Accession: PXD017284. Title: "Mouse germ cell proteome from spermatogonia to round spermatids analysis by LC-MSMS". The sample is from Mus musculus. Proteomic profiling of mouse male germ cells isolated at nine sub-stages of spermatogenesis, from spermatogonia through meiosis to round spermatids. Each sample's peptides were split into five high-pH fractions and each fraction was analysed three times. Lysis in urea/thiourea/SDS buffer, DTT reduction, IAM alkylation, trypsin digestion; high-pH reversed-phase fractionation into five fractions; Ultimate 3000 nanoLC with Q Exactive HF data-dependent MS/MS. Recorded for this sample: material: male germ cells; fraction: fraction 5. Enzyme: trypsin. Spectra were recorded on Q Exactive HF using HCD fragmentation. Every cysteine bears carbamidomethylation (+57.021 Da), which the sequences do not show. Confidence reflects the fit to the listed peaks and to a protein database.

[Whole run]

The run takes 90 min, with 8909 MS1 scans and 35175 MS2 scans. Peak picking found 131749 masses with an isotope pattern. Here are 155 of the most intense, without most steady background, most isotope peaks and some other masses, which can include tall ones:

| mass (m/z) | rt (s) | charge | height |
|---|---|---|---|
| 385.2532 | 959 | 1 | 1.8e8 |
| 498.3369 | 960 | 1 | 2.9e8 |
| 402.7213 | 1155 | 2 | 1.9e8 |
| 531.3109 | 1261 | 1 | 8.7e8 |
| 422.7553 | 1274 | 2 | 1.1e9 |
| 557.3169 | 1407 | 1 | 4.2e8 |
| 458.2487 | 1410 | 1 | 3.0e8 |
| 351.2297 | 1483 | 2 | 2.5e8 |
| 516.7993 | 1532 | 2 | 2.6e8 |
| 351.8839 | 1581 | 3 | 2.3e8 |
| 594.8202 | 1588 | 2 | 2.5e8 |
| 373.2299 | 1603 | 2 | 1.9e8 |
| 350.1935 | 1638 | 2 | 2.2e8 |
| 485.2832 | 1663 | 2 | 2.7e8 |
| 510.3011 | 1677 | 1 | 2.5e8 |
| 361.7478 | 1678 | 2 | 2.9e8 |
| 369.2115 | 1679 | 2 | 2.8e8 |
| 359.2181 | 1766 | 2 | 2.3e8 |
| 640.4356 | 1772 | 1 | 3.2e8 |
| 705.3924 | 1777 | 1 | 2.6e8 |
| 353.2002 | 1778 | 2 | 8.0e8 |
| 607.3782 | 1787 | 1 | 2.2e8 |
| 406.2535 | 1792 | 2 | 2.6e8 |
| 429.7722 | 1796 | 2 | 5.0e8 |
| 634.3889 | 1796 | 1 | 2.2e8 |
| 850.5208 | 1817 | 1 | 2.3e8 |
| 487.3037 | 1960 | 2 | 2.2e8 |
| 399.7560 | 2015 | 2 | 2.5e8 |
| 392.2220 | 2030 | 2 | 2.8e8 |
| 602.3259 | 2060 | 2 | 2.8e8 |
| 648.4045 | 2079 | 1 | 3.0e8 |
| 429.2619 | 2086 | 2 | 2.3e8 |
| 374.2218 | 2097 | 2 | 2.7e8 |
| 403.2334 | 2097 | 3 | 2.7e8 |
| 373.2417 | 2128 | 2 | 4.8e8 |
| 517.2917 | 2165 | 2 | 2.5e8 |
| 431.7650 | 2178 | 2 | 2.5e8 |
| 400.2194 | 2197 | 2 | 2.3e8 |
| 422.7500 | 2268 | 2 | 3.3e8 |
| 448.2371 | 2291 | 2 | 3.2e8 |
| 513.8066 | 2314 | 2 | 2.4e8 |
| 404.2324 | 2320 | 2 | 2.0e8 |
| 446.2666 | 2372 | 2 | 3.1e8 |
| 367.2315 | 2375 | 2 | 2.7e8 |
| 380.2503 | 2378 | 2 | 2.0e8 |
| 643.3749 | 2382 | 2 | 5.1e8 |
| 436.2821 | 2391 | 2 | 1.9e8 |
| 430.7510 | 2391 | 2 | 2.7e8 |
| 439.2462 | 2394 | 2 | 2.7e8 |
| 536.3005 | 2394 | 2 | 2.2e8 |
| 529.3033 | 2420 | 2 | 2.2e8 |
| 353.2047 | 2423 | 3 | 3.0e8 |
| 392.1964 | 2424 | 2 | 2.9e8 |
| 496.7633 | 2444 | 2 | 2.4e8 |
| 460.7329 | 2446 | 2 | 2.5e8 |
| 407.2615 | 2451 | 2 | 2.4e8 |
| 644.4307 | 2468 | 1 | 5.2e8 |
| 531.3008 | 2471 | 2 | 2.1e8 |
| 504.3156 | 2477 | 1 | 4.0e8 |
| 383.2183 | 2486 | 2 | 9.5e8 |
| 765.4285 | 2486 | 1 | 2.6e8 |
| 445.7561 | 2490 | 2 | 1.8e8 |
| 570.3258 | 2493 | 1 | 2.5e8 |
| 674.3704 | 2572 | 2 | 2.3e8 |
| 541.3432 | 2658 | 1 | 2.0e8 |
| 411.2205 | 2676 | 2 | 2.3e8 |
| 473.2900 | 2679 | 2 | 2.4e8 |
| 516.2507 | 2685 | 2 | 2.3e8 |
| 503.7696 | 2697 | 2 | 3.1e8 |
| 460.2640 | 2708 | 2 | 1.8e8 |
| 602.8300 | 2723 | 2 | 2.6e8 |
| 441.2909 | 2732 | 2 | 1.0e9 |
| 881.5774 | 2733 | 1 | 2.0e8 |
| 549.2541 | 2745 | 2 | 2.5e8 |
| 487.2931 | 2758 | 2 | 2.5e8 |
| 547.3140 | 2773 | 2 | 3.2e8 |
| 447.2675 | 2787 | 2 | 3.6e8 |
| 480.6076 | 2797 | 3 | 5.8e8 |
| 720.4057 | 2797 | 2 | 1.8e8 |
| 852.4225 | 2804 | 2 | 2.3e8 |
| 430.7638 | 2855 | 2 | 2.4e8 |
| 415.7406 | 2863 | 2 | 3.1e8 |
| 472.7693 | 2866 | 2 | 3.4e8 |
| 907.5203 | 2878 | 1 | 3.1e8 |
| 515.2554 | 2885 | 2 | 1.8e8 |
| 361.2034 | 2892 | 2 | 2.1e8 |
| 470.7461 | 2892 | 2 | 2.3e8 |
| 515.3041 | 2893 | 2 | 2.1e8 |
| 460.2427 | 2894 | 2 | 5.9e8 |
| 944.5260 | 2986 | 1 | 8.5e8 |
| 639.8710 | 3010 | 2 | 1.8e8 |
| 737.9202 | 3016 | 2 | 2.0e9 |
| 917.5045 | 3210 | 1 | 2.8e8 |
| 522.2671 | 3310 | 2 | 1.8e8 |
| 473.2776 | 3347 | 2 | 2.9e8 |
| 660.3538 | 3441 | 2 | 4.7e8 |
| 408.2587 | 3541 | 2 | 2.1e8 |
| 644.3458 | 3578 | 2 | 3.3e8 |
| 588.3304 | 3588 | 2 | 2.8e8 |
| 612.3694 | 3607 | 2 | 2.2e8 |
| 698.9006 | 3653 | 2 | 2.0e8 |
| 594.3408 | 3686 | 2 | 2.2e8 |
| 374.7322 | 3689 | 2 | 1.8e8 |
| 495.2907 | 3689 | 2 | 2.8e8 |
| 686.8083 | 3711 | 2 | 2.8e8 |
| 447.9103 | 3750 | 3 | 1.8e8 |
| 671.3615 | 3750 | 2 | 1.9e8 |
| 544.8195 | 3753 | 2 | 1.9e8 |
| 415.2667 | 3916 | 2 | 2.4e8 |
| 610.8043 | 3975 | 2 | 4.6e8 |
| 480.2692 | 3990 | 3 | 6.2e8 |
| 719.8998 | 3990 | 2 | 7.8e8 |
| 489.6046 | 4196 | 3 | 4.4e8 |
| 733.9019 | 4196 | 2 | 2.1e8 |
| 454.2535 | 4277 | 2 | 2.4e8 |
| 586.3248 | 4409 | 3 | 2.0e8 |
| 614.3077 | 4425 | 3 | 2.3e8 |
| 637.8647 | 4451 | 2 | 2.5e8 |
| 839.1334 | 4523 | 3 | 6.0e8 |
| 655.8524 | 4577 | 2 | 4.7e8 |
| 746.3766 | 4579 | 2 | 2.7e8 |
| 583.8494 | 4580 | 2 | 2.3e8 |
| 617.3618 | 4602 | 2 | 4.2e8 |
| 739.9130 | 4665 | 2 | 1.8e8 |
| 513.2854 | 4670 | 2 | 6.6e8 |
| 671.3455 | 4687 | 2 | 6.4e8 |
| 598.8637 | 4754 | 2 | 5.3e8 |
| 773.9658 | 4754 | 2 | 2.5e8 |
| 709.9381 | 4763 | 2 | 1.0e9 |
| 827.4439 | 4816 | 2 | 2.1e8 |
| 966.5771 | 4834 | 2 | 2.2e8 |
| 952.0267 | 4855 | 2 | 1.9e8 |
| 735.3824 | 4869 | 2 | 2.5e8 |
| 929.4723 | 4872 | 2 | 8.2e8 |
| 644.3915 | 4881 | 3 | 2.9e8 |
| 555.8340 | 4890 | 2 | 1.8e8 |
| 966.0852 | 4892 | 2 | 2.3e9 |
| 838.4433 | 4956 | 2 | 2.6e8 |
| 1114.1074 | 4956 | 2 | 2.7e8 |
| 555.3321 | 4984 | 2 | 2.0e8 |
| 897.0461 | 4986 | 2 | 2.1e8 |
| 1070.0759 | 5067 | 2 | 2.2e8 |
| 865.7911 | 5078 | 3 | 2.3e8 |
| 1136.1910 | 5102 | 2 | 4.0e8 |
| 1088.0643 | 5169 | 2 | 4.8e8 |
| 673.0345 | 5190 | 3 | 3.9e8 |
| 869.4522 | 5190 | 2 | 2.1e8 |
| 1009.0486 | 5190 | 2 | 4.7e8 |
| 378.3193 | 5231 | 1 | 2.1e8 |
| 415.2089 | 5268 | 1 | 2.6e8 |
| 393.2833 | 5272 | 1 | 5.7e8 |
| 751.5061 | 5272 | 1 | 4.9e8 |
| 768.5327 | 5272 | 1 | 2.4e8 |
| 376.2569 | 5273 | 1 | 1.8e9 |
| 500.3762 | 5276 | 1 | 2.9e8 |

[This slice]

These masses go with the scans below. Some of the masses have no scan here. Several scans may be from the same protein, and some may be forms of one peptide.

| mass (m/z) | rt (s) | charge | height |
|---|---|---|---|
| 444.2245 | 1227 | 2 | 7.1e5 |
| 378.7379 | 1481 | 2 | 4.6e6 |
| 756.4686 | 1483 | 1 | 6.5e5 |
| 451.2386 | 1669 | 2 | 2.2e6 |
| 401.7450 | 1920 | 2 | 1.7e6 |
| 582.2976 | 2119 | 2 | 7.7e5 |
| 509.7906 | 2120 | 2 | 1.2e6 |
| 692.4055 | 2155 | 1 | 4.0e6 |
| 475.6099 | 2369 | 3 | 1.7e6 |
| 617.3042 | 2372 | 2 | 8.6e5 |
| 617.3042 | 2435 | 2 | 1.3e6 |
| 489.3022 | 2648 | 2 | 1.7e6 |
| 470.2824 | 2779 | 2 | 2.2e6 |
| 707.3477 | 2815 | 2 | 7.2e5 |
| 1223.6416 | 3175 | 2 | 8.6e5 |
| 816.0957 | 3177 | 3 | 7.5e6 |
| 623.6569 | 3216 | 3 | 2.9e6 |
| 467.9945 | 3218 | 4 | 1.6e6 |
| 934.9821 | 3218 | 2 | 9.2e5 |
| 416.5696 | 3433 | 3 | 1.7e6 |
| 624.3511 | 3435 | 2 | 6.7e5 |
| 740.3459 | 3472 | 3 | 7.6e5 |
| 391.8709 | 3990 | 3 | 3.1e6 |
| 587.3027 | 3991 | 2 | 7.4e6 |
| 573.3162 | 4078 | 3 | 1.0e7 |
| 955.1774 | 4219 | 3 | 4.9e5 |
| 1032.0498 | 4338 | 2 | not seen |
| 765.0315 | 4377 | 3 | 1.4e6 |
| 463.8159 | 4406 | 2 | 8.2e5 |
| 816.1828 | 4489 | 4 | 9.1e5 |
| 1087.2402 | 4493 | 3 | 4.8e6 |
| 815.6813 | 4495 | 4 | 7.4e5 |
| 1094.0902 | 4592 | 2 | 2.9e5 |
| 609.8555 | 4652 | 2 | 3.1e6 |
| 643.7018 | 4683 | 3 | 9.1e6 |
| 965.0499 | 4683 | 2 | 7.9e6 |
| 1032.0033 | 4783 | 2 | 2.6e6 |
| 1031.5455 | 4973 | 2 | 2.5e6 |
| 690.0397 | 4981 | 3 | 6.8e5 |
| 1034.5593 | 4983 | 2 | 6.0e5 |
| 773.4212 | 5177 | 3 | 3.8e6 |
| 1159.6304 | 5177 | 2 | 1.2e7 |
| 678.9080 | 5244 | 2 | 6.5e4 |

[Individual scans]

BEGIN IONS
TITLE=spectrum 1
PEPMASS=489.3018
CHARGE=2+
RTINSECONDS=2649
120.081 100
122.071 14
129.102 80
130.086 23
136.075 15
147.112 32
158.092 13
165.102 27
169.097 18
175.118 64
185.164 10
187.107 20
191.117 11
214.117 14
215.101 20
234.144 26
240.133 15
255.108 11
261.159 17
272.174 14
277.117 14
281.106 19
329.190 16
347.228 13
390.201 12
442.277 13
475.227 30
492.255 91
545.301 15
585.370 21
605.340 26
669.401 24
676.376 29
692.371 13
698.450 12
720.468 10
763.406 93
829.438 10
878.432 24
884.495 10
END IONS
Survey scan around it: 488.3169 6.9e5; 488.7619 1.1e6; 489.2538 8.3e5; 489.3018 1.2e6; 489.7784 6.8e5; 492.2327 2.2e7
Suggested sequence: KEFILLSK (prob. 99%)
Source protein: A kinase anchor protein 11 (Akap11, E9Q777)
What each peak is: 120.081 = imm(F), 129.102 = y1-H2O, 130.086 = y1-NH3, 147.112 = y1, 234.144 = y2, 240.133 = b2-H2O, 347.228 = y3, 390.201 = int. EFI, 720.468 = y6

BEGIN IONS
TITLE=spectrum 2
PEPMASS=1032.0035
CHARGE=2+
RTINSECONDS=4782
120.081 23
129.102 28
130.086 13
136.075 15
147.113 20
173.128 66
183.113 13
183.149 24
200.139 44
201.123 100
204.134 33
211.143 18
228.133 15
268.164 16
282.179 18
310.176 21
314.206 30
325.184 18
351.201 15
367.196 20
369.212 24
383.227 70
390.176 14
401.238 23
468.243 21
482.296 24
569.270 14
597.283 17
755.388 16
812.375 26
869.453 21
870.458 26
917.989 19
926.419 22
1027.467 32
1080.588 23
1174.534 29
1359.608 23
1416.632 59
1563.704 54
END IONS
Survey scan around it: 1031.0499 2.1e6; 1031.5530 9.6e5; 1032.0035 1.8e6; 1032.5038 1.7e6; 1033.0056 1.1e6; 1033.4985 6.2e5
Suggested sequence: SLLSVFGGQFTNSQETYGK (prob. 99%)
Source protein: a variant or close relative of tRNA (guanine(10)-N(2))-methyltransferase TRMT11 (Trmt11, Q9CWH5)
What each peak is: 120.081 = imm(F), 129.102 = y1-H2O, 130.086 = y1-NH3, 136.075 = imm(Y), 147.113 = y1, 173.128 = a2, 183.113 = b2-H2O, 201.123 = b2, 204.134 = y2, 314.206 = b3, 367.196 = y3, 383.227 = b4-H2O, 390.176 = int. FGGQ, 401.238 = b4, 468.243 = y4, 482.296 = b5-H2O, 597.283 = y5, 812.375 = y7, 926.419 = y8, 1027.467 = y9, 1174.534 = y10, 1359.608 = y12, 1416.632 = y13, 1563.704 = y14

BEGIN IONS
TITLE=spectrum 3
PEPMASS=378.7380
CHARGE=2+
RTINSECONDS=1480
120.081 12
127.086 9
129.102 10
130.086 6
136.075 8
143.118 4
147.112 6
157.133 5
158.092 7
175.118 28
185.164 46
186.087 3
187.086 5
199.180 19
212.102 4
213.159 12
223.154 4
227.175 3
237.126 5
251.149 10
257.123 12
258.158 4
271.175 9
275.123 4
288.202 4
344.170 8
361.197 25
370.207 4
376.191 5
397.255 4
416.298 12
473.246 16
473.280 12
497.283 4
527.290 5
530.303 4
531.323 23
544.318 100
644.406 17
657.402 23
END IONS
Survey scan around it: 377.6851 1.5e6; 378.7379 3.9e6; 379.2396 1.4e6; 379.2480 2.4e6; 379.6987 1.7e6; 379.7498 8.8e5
Suggested sequence: VLAGQLR (prob. 95%)
Source protein: RecQ-mediated genome instability protein 2 (Rmi2, Q3UPE3)
What each peak is: 158.092 = y1-NH3, 175.118 = y1, 185.164 = a2, 186.087 = int. GQ, 213.159 = b2, 257.123 = int. AGQ, 271.175 = y2-NH3, 288.202 = y2, 370.207 = int. LAGQ, 473.280 = y4, 527.290 = y5-NH3, 544.318 = y5, 657.402 = y6

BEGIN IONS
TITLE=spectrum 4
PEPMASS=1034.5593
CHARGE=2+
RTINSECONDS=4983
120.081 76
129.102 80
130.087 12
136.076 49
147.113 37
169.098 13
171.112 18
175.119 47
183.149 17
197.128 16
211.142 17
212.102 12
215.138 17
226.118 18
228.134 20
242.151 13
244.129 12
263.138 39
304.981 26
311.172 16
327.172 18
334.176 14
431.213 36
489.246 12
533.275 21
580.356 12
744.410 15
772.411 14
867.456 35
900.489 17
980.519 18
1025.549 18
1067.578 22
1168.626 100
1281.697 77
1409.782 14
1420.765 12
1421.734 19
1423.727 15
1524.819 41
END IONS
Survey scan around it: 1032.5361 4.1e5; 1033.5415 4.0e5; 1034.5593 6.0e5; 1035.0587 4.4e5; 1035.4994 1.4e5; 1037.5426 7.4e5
Suggested sequence: LTSELDKLTSLYESLSLR (prob. 99%)
Source protein: Serine/threonine-protein kinase MRCK alpha (Cdc42bpa, Q3UU96)
What each peak is: 136.076 = imm(Y), 175.119 = y1, 197.128 = b2-H2O, 215.138 = b2, 244.129 = int. DK, 431.213 = b4, 867.456 = y7, 900.489 = b8, 1025.549 = p-H2O²⁺, 1067.578 = y9, 1168.626 = y10, 1281.697 = y11, 1409.782 = y12, 1524.819 = y13

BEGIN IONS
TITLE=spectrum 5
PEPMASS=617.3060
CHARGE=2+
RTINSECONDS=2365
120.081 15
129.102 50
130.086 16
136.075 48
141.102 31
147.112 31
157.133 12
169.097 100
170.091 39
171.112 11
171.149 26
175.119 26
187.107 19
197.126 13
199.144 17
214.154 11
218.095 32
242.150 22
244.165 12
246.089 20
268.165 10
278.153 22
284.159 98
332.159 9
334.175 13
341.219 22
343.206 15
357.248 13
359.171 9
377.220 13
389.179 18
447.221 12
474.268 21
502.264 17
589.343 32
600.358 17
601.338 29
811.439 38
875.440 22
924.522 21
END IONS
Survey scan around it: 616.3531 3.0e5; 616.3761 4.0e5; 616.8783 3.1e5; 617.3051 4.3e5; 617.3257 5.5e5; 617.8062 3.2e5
Suggested sequence: NMLGSQM(+15.99)LPAR (prob. 90%)
Source protein: WD repeat-containing protein 18 (Wdr18, Q4VBE8)
What each peak is: 175.119 = y1, 218.095 = a2, 246.089 = b2, 343.206 = y3, 359.171 = b3, 811.439 = y8-CH4SO, 875.440 = y8, 924.522 = y9-CH4SO

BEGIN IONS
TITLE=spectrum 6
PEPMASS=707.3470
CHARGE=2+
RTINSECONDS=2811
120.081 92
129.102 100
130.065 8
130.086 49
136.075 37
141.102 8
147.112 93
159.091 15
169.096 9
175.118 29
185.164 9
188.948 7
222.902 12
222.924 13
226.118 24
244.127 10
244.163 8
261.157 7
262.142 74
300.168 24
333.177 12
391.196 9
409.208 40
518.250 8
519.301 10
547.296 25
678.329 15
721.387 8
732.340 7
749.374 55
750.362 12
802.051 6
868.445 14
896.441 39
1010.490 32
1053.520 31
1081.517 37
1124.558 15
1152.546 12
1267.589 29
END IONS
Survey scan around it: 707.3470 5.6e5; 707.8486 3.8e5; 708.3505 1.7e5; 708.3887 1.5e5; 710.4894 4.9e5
Suggested sequence: RYNIMAFNAADK (prob. 99%)
Source protein: General transcription factor IIF subunit 1 (Gtf2f1, Q3THK3)
What each peak is: 120.081 = imm(F), 129.102 = y1-H2O, 130.086 = y1-NH3, 136.075 = imm(Y), 147.112 = y1, 244.127 = y2-H2O, 262.142 = y2, 333.177 = y3, 391.196 = int. YNI, 518.250 = y5, 519.301 = a4, 547.296 = b4, 678.329 = b5, 732.340 = b6-NH3, 749.374 = b6, 868.445 = a7, 896.441 = b7, 1010.490 = b8, 1053.520 = a9, 1081.517 = b9, 1124.558 = a10, 1152.546 = b10, 1267.589 = b11

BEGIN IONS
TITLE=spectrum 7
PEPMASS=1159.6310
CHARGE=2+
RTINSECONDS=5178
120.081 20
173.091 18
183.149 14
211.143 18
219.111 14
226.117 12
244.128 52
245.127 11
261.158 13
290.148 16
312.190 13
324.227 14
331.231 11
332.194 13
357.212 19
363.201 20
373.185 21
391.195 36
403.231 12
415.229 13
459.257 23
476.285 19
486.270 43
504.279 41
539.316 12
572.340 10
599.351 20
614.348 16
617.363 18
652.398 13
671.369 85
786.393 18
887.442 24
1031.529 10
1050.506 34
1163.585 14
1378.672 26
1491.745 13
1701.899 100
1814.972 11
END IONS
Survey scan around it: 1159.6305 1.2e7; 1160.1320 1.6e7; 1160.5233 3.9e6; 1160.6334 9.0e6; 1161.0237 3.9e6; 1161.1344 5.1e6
Suggested sequence: TAAFLLPILSQIYTDGPGEALK (prob. 99%)
Source protein: ATP-dependent RNA helicase DDX3Y (Ddx3y, Q62095)
What each peak is: 120.081 = imm(F), 173.091 = b2, 183.149 = int. LP-CO, 211.143 = int. LP, 219.111 = int. AF, 226.117 = b3-H2O, 244.128 = b3, 261.158 = int. FL, 290.148 = int. AAF, 324.227 = int. LLP, 331.231 = y3, 332.194 = int. AFL, 363.201 = a4, 373.185 = b4-H2O, 391.195 = b4, 403.231 = int. AAFL, 476.285 = a5, 486.270 = b5-H2O, 504.279 = b5, 539.316 = int. PILSQ, 599.351 = b6-H2O, 614.348 = y6, 617.363 = b6, 652.398 = int. PILSQI, 671.369 = y7, 786.393 = y8, 887.442 = y9, 1050.506 = y10, 1163.585 = y11, 1378.672 = y13, 1701.899 = y16, 1814.972 = y17

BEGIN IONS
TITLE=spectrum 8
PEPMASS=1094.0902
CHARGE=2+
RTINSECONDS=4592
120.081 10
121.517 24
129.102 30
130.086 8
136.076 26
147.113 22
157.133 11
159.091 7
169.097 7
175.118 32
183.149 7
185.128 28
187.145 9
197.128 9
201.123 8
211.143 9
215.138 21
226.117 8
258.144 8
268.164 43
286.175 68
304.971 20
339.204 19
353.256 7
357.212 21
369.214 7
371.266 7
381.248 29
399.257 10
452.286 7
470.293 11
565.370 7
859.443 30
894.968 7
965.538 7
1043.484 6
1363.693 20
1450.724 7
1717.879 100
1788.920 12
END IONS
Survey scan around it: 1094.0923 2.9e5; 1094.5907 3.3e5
Suggested sequence: ALTLAPGLSPARPLFGSDFEK (prob. 90%)
Source protein: Interferon regulatory factor 2-binding protein 1 (Irf2bp1, Q8R3Y8)
What each peak is: 120.081 = imm(F), 129.102 = y1-H2O, 130.086 = y1-NH3, 147.113 = y1, 157.133 = a2, 169.097 = int. AP, 183.149 = int. PL-CO, 185.128 = b2, 187.145 = int. LT-CO, 197.128 = int. LT-H2O, 201.123 = int. LS, 211.143 = int. PL, 215.138 = int. LT, 226.117 = int. APG, 258.144 = y2-H2O, 268.164 = b3-H2O, 286.175 = b3, 339.204 = int. LAPG, 369.214 = int. LSPA, 371.266 = a4, 381.248 = b4-H2O, 399.257 = b4, 452.286 = b5-H2O, 470.293 = b5, 859.443 = y16²⁺, 894.968 = y17²⁺, 1363.693 = y12, 1450.724 = y13, 1717.879 = y16, 1788.920 = y17

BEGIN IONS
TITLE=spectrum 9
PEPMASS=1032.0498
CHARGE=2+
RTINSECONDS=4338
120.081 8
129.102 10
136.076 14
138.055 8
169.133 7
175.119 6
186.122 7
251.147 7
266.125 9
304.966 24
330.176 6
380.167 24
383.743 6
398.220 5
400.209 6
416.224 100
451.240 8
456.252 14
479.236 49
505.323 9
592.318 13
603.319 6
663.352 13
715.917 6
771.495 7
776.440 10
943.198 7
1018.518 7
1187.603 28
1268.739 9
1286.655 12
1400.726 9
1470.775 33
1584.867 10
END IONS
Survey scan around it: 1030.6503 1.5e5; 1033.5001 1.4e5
Suggested sequence: AGHNVIALVGGSTALLGDPSGR picked at isotope +1 (prob. 90%)
Source protein: Tyrosine--tRNA ligase, mitochondrial (Yars2, Q8BYL4)
What each peak is: 175.119 = y1, 266.125 = b3, 380.167 = b4, 398.220 = y4-H2O, 416.224 = y4, 451.240 = a5, 479.236 = b5, 592.318 = b6, 663.352 = b7, 776.440 = b8, 1187.603 = y13, 1286.655 = y14, 1470.775 = y16

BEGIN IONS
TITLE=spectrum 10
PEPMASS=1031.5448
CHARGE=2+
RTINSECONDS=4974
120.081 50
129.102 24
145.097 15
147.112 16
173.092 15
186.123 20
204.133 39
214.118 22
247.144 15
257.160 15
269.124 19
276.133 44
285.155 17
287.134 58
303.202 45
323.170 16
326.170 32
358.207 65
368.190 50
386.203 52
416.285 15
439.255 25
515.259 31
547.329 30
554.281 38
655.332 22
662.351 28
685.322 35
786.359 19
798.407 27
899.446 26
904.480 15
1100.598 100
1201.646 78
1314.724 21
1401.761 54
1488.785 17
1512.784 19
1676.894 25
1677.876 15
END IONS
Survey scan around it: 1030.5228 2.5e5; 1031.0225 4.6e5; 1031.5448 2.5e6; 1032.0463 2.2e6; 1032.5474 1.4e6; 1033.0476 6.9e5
Suggested sequence: TAGGVFQSITPVEIDMIVGK (prob. 99%)
Source protein: Profilin-2 (Pfn2, Q9JJV2)
What each peak is: 120.081 = imm(F), 129.102 = y1-H2O, 145.097 = a2, 147.112 = y1, 173.092 = b2, 186.123 = y2-H2O, 204.133 = y2, 214.118 = int. GGV, 247.144 = int. VF, 269.124 = b4-H2O, 276.133 = int. FQ, 285.155 = int. AGGV, 287.134 = b4, 303.202 = y3, 326.170 = int. PVE, 358.207 = a5, 368.190 = b5-H2O, 386.203 = b5, 416.285 = y4, 439.255 = int. PVEI, 515.259 = b6-H2O, 547.329 = y5, 554.281 = int. PVEID, 662.351 = y6, 685.322 = int. PVEIDM, 904.480 = y8, 1100.598 = y10, 1201.646 = y11, 1314.724 = y12, 1401.761 = y13, 1512.784 = y14-NH3, 1676.894 = y15

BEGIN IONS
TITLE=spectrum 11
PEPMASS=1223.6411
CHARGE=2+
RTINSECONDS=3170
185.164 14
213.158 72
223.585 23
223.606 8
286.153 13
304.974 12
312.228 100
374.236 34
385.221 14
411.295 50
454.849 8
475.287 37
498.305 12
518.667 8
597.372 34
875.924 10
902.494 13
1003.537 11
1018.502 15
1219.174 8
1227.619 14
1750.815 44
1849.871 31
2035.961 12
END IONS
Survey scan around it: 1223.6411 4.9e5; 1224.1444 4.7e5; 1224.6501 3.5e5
Suggested sequence: IVVVWVGTNNHSHTAEQVTGGIK (prob. 90%)
Source protein: Platelet-activating factor acetylhydrolase IB subunit alpha1 (Pafah1b3, Q61205)
What each peak is: 185.164 = a2, 213.158 = b2, 286.153 = int. VW, 312.228 = b3, 374.236 = y4, 385.221 = int. VVW, 411.295 = b4, 475.287 = y5, 597.372 = b5, 875.924 = y17²⁺, 902.494 = y9, 1003.537 = y10, 1018.502 = y19²⁺, 1227.619 = y12, 1750.815 = y17, 1849.871 = y18, 2035.961 = y19

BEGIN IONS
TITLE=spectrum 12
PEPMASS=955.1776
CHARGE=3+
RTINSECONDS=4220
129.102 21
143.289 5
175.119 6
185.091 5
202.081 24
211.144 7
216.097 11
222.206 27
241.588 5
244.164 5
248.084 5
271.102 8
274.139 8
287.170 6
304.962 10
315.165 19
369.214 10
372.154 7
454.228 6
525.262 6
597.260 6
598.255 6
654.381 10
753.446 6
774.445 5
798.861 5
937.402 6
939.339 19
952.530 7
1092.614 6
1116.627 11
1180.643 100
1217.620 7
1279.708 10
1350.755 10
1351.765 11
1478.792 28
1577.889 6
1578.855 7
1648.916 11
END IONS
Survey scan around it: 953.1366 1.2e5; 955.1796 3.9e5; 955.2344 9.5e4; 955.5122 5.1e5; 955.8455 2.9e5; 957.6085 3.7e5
Suggested sequence: NSSTTAAPLGTTLAVQAVPTAHSIVQATR (prob. 90%)
Source protein: Activating transcription factor 7-interacting protein 1 (Atf7ip, Q7TT18)
What each peak is: 175.119 = y1, 202.081 = b2, 211.144 = int. PL, 271.102 = b3-H2O, 274.139 = int. TTA, 369.214 = int. PLGT, 372.154 = b4-H2O, 774.445 = y7, 1180.643 = y11, 1279.708 = y12, 1350.755 = y13, 1351.765 = y13 M+1, 1478.792 = y14, 1577.889 = y15, 1648.916 = y16

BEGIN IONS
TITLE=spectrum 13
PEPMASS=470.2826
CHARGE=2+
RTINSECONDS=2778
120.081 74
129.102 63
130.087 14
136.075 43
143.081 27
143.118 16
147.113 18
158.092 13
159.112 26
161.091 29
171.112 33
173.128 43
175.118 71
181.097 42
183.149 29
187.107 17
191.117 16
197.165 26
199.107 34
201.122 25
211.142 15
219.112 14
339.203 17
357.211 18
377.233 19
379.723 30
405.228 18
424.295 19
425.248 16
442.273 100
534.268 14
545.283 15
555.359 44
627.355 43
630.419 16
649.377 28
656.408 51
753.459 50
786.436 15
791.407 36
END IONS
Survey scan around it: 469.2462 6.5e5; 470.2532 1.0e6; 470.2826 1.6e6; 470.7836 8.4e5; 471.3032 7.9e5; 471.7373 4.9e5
Suggested sequence: VSPTLPGLR (prob. 99%)
Source protein: A kinase anchor protein 11 (Akap11, E9Q777)
What each peak is: 158.092 = y1-NH3, 159.112 = a2, 175.118 = y1, 187.107 = b2, 377.233 = y7²⁺, 425.248 = y4-NH3, 442.273 = y4, 555.359 = y5, 656.408 = y6, 753.459 = y7

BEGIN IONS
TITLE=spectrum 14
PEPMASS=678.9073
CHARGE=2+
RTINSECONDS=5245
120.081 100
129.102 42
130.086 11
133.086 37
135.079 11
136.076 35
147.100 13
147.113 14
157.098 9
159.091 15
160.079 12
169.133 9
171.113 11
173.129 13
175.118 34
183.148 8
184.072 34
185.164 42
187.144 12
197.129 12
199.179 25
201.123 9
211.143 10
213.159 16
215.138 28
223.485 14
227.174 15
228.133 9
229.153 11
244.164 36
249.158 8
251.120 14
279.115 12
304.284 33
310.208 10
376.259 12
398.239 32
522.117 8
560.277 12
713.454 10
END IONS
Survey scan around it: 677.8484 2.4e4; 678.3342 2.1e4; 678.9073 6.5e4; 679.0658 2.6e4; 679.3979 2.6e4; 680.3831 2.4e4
Suggested sequence: no confident match

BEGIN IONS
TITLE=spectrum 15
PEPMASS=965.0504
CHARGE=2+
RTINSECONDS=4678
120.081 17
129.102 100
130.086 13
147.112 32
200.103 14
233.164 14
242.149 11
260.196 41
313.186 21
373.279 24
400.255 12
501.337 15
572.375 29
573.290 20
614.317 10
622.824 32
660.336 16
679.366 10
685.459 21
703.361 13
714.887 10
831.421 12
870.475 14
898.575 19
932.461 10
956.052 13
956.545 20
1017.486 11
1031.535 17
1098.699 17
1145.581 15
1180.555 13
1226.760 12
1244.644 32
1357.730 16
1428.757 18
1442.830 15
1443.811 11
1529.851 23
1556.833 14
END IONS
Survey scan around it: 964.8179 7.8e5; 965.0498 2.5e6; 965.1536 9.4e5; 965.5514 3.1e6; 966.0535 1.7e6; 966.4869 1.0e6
Suggested sequence: KTGLSSEQTVNVLAQILK (prob. 99%)
Source protein: General transcription factor IIF subunit 1 (Gtf2f1, Q3THK3)
What each peak is: 129.102 = y1-H2O, 130.086 = y1-NH3, 147.112 = y1, 200.103 = int. AQ, 242.149 = int. QI, 260.196 = y2, 313.186 = int. VNV, 373.279 = y3, 400.255 = b4, 501.337 = y4, 572.375 = y5, 573.290 = b11²⁺, 614.317 = b12-NH3²⁺, 622.824 = b12²⁺, 679.366 = b13²⁺, 685.459 = y6, 703.361 = b7, 714.887 = b14²⁺, 831.421 = b8, 898.575 = y8, 932.461 = b9, 956.052 = p-H2O²⁺, 956.545 = p-NH3²⁺, 1031.535 = b10, 1098.699 = y10, 1145.581 = b11, 1226.760 = y11, 1244.644 = b12, 1357.730 = b13, 1428.757 = b14, 1442.830 = y13, 1529.851 = y14, 1556.833 = b15

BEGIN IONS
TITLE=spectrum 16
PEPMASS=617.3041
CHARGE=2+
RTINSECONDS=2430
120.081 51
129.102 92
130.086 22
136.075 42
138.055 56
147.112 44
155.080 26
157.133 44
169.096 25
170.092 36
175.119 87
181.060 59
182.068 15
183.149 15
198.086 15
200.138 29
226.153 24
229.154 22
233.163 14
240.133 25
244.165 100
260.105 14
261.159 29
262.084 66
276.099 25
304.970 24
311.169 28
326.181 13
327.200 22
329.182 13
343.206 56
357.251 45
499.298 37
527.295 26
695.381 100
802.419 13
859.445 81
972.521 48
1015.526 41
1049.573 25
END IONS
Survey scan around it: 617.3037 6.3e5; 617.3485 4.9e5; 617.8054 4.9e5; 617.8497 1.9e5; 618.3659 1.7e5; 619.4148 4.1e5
Suggested sequence: NM(+15.99)LGSQMLPAR (prob. 99%)
Source protein: WD repeat-containing protein 18 (Wdr18, Q4VBE8)
What each peak is: 175.119 = y1, 198.086 = b2-CH4SO, 262.084 = b2, 311.169 = b3-CH4SO, 326.181 = y3-NH3, 343.206 = y3, 802.419 = y7, 859.445 = y8, 972.521 = y9

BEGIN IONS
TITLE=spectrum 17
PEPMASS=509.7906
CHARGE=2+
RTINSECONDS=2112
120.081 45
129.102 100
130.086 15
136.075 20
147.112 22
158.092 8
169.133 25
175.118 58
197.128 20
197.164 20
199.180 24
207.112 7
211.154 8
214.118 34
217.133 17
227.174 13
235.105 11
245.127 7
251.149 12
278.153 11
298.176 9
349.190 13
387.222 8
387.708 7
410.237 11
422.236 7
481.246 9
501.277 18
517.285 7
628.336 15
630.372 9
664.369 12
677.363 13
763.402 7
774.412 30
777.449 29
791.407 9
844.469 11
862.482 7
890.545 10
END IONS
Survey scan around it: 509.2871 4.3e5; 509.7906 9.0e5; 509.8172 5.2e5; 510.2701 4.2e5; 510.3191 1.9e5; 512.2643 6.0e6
Suggested sequence: RVFNIVDR (prob. 99%)
Source protein: E3 ubiquitin-protein ligase listerin (Ltn1, Q6A009)
What each peak is: 120.081 = imm(F), 158.092 = y1-NH3, 175.118 = y1, 501.277 = p-NH3²⁺, 517.285 = b4, 630.372 = b5, 763.402 = y6, 844.469 = b7, 862.482 = y7

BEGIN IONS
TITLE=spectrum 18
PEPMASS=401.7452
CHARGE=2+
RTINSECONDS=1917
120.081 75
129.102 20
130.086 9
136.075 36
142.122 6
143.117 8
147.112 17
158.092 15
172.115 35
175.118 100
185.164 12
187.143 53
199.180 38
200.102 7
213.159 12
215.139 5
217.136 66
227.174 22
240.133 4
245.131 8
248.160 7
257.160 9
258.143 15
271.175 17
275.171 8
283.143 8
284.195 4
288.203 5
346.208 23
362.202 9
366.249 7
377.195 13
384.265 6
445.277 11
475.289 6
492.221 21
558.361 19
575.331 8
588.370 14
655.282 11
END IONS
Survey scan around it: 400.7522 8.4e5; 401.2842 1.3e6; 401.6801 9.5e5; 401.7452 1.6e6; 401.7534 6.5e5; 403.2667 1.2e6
Suggested sequence: MILVAQK (prob. 99%)
Source protein: E3 ubiquitin-protein ligase listerin (Ltn1, Q6A009)
What each peak is: 129.102 = y1-H2O, 130.086 = y1-NH3, 147.112 = y1, 217.136 = a2, 245.131 = b2, 257.160 = y2-H2O, 258.143 = y2-NH3, 275.171 = y2, 284.195 = int. LVA, 346.208 = y3, 445.277 = y4, 558.361 = y5

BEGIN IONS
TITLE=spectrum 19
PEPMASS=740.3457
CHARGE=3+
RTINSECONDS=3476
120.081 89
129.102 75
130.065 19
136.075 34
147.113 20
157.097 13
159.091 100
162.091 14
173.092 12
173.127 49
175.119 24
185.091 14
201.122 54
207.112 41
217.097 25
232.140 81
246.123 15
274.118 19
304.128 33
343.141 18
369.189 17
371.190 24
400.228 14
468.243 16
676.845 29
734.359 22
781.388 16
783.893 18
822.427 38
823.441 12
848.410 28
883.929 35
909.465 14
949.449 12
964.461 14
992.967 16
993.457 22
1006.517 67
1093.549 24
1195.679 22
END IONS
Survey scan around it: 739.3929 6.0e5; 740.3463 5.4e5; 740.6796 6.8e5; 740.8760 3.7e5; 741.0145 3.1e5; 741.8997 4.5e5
Suggested sequence: FSSMAEVDAAMAARPHSIDGR (prob. 99%)
Source protein: Heterogeneous nuclear ribonucleoproteins A2/B1 (Hnrnpa2b1, O88569)
What each peak is: 120.081 = imm(F), 175.119 = y1, 207.112 = a2, 217.097 = b2-H2O, 232.140 = y2, 304.128 = b3-H2O, 676.845 = y13²⁺, 734.359 = y14²⁺, 781.388 = y7, 783.893 = y15²⁺, 848.410 = y16²⁺, 883.929 = y17²⁺, 949.449 = y18²⁺, 992.967 = y19²⁺

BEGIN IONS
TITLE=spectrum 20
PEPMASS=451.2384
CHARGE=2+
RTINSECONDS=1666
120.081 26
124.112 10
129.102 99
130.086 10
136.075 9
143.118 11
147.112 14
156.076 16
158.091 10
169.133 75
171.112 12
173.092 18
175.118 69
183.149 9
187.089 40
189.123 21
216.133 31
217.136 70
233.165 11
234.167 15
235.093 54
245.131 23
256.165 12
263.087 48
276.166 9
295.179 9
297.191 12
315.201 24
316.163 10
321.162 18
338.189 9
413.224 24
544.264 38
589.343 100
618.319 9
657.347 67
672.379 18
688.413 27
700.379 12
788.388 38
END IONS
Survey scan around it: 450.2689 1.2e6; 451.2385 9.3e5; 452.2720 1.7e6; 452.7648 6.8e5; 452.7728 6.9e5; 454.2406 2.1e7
Suggested sequence: IMLMHTR (prob. 99%)
Source protein: Protein Mis18-beta (Oip5, A2AQ14)
What each peak is: 158.091 = y1-NH3, 175.118 = y1, 217.136 = a2, 245.131 = b2, 276.166 = y2, 413.224 = y3, 544.264 = y4, 657.347 = y5, 788.388 = y6

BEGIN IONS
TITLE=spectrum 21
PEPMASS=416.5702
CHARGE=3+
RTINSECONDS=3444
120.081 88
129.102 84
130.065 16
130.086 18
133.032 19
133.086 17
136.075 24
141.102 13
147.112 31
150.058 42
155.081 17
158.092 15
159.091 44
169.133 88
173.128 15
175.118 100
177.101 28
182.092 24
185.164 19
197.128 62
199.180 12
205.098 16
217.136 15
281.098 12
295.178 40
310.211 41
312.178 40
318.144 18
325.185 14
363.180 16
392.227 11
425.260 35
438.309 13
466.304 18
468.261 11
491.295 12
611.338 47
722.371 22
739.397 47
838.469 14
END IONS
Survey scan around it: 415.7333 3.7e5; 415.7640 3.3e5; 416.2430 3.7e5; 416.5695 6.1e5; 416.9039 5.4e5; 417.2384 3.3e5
Suggested sequence: QALPVQWLHR (prob. 99%)
Source protein: E3 ubiquitin-protein ligase listerin (Ltn1, Q6A009)
What each peak is: 158.092 = y1-NH3, 159.091 = imm(W), 175.118 = y1, 182.092 = b2-H2O, 295.178 = b3-H2O, 310.211 = int. LPV, 312.178 = y2, 325.185 = int. PVQ, 392.227 = b4-H2O, 425.260 = y3, 468.261 = y7²⁺, 491.295 = b5-H2O, 611.338 = y4, 722.371 = y5-NH3, 739.397 = y5, 838.469 = y6

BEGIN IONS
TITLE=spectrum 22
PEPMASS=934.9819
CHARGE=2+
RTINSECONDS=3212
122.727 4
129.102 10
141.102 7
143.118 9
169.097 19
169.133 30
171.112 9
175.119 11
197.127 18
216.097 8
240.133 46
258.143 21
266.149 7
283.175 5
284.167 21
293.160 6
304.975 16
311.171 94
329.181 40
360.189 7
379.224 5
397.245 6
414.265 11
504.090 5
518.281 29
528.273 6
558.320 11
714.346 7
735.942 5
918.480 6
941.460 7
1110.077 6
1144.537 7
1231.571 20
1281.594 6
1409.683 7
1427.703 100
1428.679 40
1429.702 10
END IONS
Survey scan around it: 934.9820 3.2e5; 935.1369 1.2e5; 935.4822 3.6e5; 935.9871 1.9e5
Suggested sequence: GLSAIPVSTFYSQPHHK (prob. 99%)
Source protein: Kynurenine--oxoglutarate transaminase 1 (Kyat1, Q8BTY1)
What each peak is: 129.102 = y1-H2O, 143.118 = a2, 169.133 = int. PV-CO, 171.112 = b2, 197.127 = int. PV, 216.097 = int. SQ, 240.133 = b3-H2O, 258.143 = b3, 284.167 = y2, 311.171 = b4-H2O, 329.181 = b4, 397.245 = int. IPVS, 518.281 = y4, 714.346 = y12²⁺, 1144.537 = y9, 1231.571 = y10, 1409.683 = y12-H2O, 1427.703 = y12

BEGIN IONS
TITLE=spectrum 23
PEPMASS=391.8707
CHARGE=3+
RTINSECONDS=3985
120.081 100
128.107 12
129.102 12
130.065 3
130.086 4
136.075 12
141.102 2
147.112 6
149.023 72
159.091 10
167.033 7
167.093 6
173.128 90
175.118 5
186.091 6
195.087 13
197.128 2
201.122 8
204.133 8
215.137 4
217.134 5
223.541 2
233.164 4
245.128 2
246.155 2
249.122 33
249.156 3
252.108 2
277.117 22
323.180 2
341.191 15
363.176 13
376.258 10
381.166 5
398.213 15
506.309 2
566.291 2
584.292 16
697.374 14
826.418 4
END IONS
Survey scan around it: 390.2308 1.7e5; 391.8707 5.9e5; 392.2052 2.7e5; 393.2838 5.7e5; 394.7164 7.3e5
Suggested sequence: SIFELWGHGK (prob. 99%)
Source protein: tRNA (guanine(10)-N(2))-methyltransferase TRMT11 (Trmt11, Q9CWH5)
What each peak is: 120.081 = imm(F), 129.102 = y1-H2O, 130.086 = y1-NH3, 147.112 = y1, 159.091 = imm(W), 167.093 = int. GH-CO, 173.128 = a2, 195.087 = int. GH, 201.122 = b2, 204.133 = y2, 249.122 = int. FE-CO, 252.108 = int. GHG, 277.117 = int. FE, 323.180 = y3-H2O, 341.191 = y3, 381.166 = int. WGH, 398.213 = y4, 584.292 = y5, 697.374 = y6, 826.418 = y7

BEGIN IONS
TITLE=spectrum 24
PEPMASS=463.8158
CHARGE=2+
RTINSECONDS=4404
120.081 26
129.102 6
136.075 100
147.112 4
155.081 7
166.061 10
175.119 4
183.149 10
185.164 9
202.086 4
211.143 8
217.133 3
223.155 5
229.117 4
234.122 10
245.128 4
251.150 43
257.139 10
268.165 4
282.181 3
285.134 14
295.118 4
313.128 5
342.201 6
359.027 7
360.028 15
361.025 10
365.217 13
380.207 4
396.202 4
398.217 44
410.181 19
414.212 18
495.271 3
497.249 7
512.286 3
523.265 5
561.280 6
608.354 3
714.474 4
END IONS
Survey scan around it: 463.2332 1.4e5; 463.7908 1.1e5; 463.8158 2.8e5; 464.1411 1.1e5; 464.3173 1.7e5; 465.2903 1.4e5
Suggested sequence: LVVELLIK (prob. 90%)
Source protein: N-chimaerin (Chn1, Q91V57)
What each peak is: 129.102 = y1-H2O, 147.112 = y1, 185.164 = a2, 714.474 = y6

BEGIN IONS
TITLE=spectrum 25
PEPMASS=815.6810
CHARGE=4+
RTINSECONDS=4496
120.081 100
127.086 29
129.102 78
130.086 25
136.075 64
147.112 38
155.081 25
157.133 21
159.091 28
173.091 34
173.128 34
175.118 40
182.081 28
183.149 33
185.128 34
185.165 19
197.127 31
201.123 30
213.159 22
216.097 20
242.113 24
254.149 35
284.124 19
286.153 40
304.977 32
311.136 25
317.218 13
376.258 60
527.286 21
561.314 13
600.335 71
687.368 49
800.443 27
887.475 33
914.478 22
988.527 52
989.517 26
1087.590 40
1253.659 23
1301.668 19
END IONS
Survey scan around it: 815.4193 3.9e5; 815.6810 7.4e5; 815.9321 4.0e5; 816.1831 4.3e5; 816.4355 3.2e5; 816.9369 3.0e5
Suggested sequence: IGPIKNEQQLFYVSQPGSSVVTSLSPGEAVK (prob. 90%)
Source protein: Double-strand break repair protein MRE11 (Mre11, Q61216)
What each peak is: 120.081 = imm(F), 129.102 = y1-H2O, 130.086 = y1-NH3, 136.075 = imm(Y), 147.112 = y1, 242.113 = int. PGS, 284.124 = int. PGE, 317.218 = y3, 561.314 = b10²⁺, 600.335 = y6, 687.368 = y7, 800.443 = y8, 887.475 = y9, 988.527 = y10, 1087.590 = y11

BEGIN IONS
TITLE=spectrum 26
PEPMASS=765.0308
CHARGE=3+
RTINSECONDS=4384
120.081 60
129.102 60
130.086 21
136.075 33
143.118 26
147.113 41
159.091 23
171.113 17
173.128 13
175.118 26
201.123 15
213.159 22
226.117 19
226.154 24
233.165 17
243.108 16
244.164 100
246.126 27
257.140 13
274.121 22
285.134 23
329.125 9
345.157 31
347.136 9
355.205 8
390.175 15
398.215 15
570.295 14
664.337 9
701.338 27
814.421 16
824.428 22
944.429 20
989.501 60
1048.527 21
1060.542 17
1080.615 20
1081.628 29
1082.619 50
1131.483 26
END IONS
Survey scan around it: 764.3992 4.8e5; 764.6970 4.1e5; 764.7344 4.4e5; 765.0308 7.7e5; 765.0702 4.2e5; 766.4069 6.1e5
Suggested sequence: HFIGNTSMDAGLSFIMTNHAK picked at isotope +1 (prob. 90%)
Source protein: tRNA (guanine(10)-N(2))-methyltransferase TRMT11 (Trmt11, Q9CWH5)
What each peak is: 120.081 = imm(F), 129.102 = y1-H2O, 130.086 = y1-NH3, 147.113 = y1, 201.123 = y2-NH3, 257.140 = a2, 285.134 = b2, 329.125 = int. MTN-H2O, 347.136 = int. MTN, 355.205 = y3, 398.215 = b3, 570.295 = y5, 701.338 = y6, 814.421 = y7, 1048.527 = y9, 1131.483 = b11

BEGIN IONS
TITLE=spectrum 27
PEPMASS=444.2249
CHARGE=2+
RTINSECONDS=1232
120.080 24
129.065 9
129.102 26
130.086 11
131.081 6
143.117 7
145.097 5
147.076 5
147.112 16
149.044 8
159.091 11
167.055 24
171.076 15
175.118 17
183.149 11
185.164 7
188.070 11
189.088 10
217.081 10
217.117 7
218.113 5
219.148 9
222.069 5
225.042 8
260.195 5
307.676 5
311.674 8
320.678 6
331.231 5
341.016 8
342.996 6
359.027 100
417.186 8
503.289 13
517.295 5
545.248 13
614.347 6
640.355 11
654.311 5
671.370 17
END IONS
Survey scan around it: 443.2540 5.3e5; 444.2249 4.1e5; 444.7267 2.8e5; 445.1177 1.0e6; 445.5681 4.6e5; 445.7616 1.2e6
Relative to scan 7, this peptide measures about 1430.81 Da lighter. Recurring here: scan 7's y3, y6 and y7.
Suggested sequence: TDGPGEALK (prob. 99%)
Source protein: ATP-dependent RNA helicase DDX3Y (Ddx3y, Q62095)
What each peak is: 129.102 = y1-H2O, 130.086 = y1-NH3, 147.112 = y1, 189.088 = a2, 217.081 = b2, 260.195 = y2, 307.676 = y6²⁺, 331.231 = y3, 517.295 = y5, 614.347 = y6, 671.370 = y7

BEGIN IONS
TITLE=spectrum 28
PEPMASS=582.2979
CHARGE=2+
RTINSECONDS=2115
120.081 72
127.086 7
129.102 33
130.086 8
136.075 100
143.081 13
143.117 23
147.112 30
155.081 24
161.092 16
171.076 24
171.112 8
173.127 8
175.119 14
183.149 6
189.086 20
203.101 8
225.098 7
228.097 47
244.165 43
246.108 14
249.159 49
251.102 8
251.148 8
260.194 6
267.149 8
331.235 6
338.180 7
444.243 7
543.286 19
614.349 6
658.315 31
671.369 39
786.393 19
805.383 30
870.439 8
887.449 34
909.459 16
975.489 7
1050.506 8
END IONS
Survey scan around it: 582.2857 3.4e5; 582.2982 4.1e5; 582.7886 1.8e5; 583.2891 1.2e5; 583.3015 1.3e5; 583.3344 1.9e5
Compared with scan 27, this peptide measures about 276.15 Da heavier. Shared peaks include scan 27's y1, y2, y3, y6 and y7.
Suggested sequence: IYTDGPGEALK (prob. 99%)
Source protein: ATP-dependent RNA helicase DDX3Y (Ddx3y, Q62095)
What each peak is: 129.102 = y1-H2O, 130.086 = y1-NH3, 136.075 = imm(Y), 147.112 = y1, 249.159 = a2, 260.194 = y2, 331.235 = y3, 614.349 = y6, 671.369 = y7, 786.393 = y8, 887.449 = y9, 1050.506 = y10

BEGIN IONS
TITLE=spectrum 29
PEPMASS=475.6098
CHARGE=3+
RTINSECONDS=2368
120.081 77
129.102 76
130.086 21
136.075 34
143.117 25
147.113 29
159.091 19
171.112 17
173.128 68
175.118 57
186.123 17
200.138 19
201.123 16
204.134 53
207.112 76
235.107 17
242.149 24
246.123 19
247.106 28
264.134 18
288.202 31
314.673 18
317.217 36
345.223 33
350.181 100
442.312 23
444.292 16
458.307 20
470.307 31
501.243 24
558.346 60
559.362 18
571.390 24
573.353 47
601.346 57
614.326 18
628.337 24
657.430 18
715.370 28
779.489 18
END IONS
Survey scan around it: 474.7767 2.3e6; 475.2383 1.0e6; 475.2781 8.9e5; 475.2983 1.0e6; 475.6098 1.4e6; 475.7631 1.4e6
Suggested sequence: SLAKPSPSVNVLGR (prob. 90%)
Source protein: A kinase anchor protein 11 (Akap11, E9Q777)
What each peak is: 173.128 = a2, 175.118 = y1, 201.123 = b2, 345.223 = y3, 444.292 = y4
Probably mixed in: AVAHILGIR, charge 2, m/z 475.30; its peaks: 171.112 = b2, 242.149 = b3, 288.202 = y2, 458.307 = y4, 571.390 = y5, 779.489 = y7

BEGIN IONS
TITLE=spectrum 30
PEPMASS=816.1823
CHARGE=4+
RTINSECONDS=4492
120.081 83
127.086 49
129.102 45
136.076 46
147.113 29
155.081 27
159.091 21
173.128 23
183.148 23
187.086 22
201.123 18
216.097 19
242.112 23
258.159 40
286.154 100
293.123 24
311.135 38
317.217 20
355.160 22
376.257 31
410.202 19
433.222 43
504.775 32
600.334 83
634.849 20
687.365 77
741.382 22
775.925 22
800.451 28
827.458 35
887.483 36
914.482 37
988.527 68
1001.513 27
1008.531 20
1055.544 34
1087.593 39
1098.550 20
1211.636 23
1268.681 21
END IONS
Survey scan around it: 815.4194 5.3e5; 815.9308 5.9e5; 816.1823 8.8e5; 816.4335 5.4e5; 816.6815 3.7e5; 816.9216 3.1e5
Suggested sequence: IGPIKNEQQLFYVSQPGSSVVTSLSPGEAVK picked at isotope +2 (prob. 90%)
Source protein: Double-strand break repair protein MRE11 (Mre11, Q61216)
What each peak is: 120.081 = imm(F), 127.086 = int. GP-CO, 129.102 = y1-H2O, 136.076 = imm(Y), 147.113 = y1, 155.081 = int. GP, 173.128 = int. VT-CO, 201.123 = int. VT, 216.097 = int. SQ, 242.112 = int. PGS, 311.135 = int. FY, 317.217 = y3, 355.160 = int. PGEA, 504.775 = b9²⁺, 600.334 = y6, 634.849 = b11²⁺, 687.365 = y7, 800.451 = y8, 887.483 = y9, 988.527 = y10, 1008.531 = b9, 1087.593 = y11, 1268.681 = b11

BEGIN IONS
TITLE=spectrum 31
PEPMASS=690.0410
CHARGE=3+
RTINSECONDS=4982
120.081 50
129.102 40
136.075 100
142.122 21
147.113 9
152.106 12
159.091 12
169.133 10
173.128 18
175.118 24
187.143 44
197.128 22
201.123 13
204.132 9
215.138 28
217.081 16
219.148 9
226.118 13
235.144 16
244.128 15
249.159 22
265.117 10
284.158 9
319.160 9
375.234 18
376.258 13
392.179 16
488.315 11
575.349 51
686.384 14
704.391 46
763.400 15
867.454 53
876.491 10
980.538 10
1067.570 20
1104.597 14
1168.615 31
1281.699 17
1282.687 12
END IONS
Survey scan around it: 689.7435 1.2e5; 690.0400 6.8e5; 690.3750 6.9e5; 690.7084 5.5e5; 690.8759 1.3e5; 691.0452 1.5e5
The same neutral mass as scan 4, in a different charge state and at about the same time. Recurring here: scan 4's b2, y1, y7, y9, y10 and y11.
Suggested sequence: LTSELDKLTSLYESLSLR (prob. 99%)
Source protein: Serine/threonine-protein kinase MRCK alpha (Cdc42bpa, Q3UU96)
What each peak is: 136.075 = imm(Y), 173.128 = int. SL-CO, 175.118 = y1, 187.143 = a2, 197.128 = b2-H2O, 201.123 = int. SL, 215.138 = b2, 217.081 = int. SE, 244.128 = int. DK, 284.158 = b3-H2O, 375.234 = y3, 488.315 = y4, 575.349 = y5, 686.384 = y6-H2O, 704.391 = y6, 867.454 = y7, 980.538 = y8, 1067.570 = y9, 1168.615 = y10, 1281.699 = y11

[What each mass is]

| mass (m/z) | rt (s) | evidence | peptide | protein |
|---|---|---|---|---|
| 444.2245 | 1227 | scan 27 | TDGPGEALK | Ddx3y |
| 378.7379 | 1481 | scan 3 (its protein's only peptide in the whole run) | VLAGQLR | Rmi2 (rests on one peptide) |
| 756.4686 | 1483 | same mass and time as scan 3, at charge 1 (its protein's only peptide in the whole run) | VLAGQLR | Rmi2 (rests on one peptide) |
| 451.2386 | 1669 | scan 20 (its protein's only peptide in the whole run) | IMLMHTR | Oip5 (rests on one peptide) |
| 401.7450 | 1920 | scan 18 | MILVAQK | Ltn1 |
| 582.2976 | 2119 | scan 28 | IYTDGPGEALK | Ddx3y |
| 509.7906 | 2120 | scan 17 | RVFNIVDR | Ltn1 |
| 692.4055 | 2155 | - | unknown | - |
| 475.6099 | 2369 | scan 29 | SLAKPSPSVNVLGR | Akap11 |
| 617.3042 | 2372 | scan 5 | NMLGSQM(+15.99)LPAR | Wdr18 |
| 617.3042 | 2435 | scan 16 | NM(+15.99)LGSQMLPAR | Wdr18 |
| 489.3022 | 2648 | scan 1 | KEFILLSK | Akap11 |
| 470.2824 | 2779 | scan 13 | VSPTLPGLR | Akap11 |
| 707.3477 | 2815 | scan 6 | RYNIMAFNAADK | Gtf2f1 |
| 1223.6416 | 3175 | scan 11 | IVVVWVGTNNHSHTAEQVTGGIK | Pafah1b3 |
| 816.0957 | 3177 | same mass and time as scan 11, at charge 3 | IVVVWVGTNNHSHTAEQVTGGIK | Pafah1b3 |
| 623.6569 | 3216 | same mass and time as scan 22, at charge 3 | GLSAIPVSTFYSQPHHK | Kyat1 |
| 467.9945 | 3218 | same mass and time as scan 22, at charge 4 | GLSAIPVSTFYSQPHHK | Kyat1 |
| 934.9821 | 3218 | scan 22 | GLSAIPVSTFYSQPHHK | Kyat1 |
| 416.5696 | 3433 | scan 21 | QALPVQWLHR | Ltn1 |
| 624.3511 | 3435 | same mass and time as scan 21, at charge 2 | QALPVQWLHR | Ltn1 |
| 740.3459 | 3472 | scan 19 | FSSMAEVDAAMAARPHSIDGR | Hnrnpa2b1 |
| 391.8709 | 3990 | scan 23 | SIFELWGHGK | Trmt11 |
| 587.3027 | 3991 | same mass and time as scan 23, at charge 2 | SIFELWGHGK | Trmt11 |
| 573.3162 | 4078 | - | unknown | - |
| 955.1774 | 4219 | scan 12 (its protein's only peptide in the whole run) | NSSTTAAPLGTTLAVQAVPTAHSIVQATR | Atf7ip (rests on one peptide) |
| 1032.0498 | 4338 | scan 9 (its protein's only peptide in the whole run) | AGHNVIALVGGSTALLGDPSGR picked at isotope +1 | Yars2 (rests on one peptide) |
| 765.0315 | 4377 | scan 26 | HFIGNTSMDAGLSFIMTNHAK picked at isotope +1 | Trmt11 |
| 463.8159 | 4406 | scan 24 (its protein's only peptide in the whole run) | LVVELLIK | Chn1 (rests on one peptide) |
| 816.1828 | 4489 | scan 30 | IGPIKNEQQLFYVSQPGSSVVTSLSPGEAVK picked at isotope +2 | Mre11 |
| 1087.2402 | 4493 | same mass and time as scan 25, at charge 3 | IGPIKNEQQLFYVSQPGSSVVTSLSPGEAVK | Mre11 |
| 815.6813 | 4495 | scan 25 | IGPIKNEQQLFYVSQPGSSVVTSLSPGEAVK | Mre11 |
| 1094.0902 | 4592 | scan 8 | ALTLAPGLSPARPLFGSDFEK | Irf2bp1 |
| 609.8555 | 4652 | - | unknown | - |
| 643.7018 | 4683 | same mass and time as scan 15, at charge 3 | KTGLSSEQTVNVLAQILK | Gtf2f1 |
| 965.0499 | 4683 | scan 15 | KTGLSSEQTVNVLAQILK | Gtf2f1 |
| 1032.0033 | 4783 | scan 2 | SLLSVFGGQFTNSQETYGK | a variant or close relative of Trmt11 |
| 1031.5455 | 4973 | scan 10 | TAGGVFQSITPVEIDMIVGK | Pfn2 |
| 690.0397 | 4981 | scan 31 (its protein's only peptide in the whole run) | LTSELDKLTSLYESLSLR | Cdc42bpa (rests on one peptide) |
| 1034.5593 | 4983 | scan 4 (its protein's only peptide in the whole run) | LTSELDKLTSLYESLSLR | Cdc42bpa (rests on one peptide) |
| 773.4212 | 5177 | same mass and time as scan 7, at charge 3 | TAAFLLPILSQIYTDGPGEALK | Ddx3y |
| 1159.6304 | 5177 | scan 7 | TAAFLLPILSQIYTDGPGEALK | Ddx3y |
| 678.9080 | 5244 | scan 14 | unknown | - |

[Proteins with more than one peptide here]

- Scans 1, 13 and 29: 3 peptides of A kinase anchor protein 11 (Akap11, E9Q777). These scans cover residues 132-140, 247-260 and 1834-1841 of its 1894 residues.
- Scans 2, 23 and 26: 3 peptides of tRNA (guanine(10)-N(2))-methyltransferase TRMT11 (Trmt11, Q9CWH5) or of its close relatives.
- Scans 6 and 15: 2 peptides of General transcription factor IIF subunit 1 (Gtf2f1, Q3THK3). These scans cover residues 25-36 and 472-489 of its 508 residues.
- Scans 7, 27 and 28: 3 peptides of ATP-dependent RNA helicase DDX3Y (Ddx3y, Q62095). These scans cover residues 230-251 of its 658 residues.
- Scans 17, 18 and 21: 3 peptides of E3 ubiquitin-protein ligase listerin (Ltn1, Q6A009). These scans cover residues 958-967, 1006-1012 and 1590-1597 of its 1767 residues.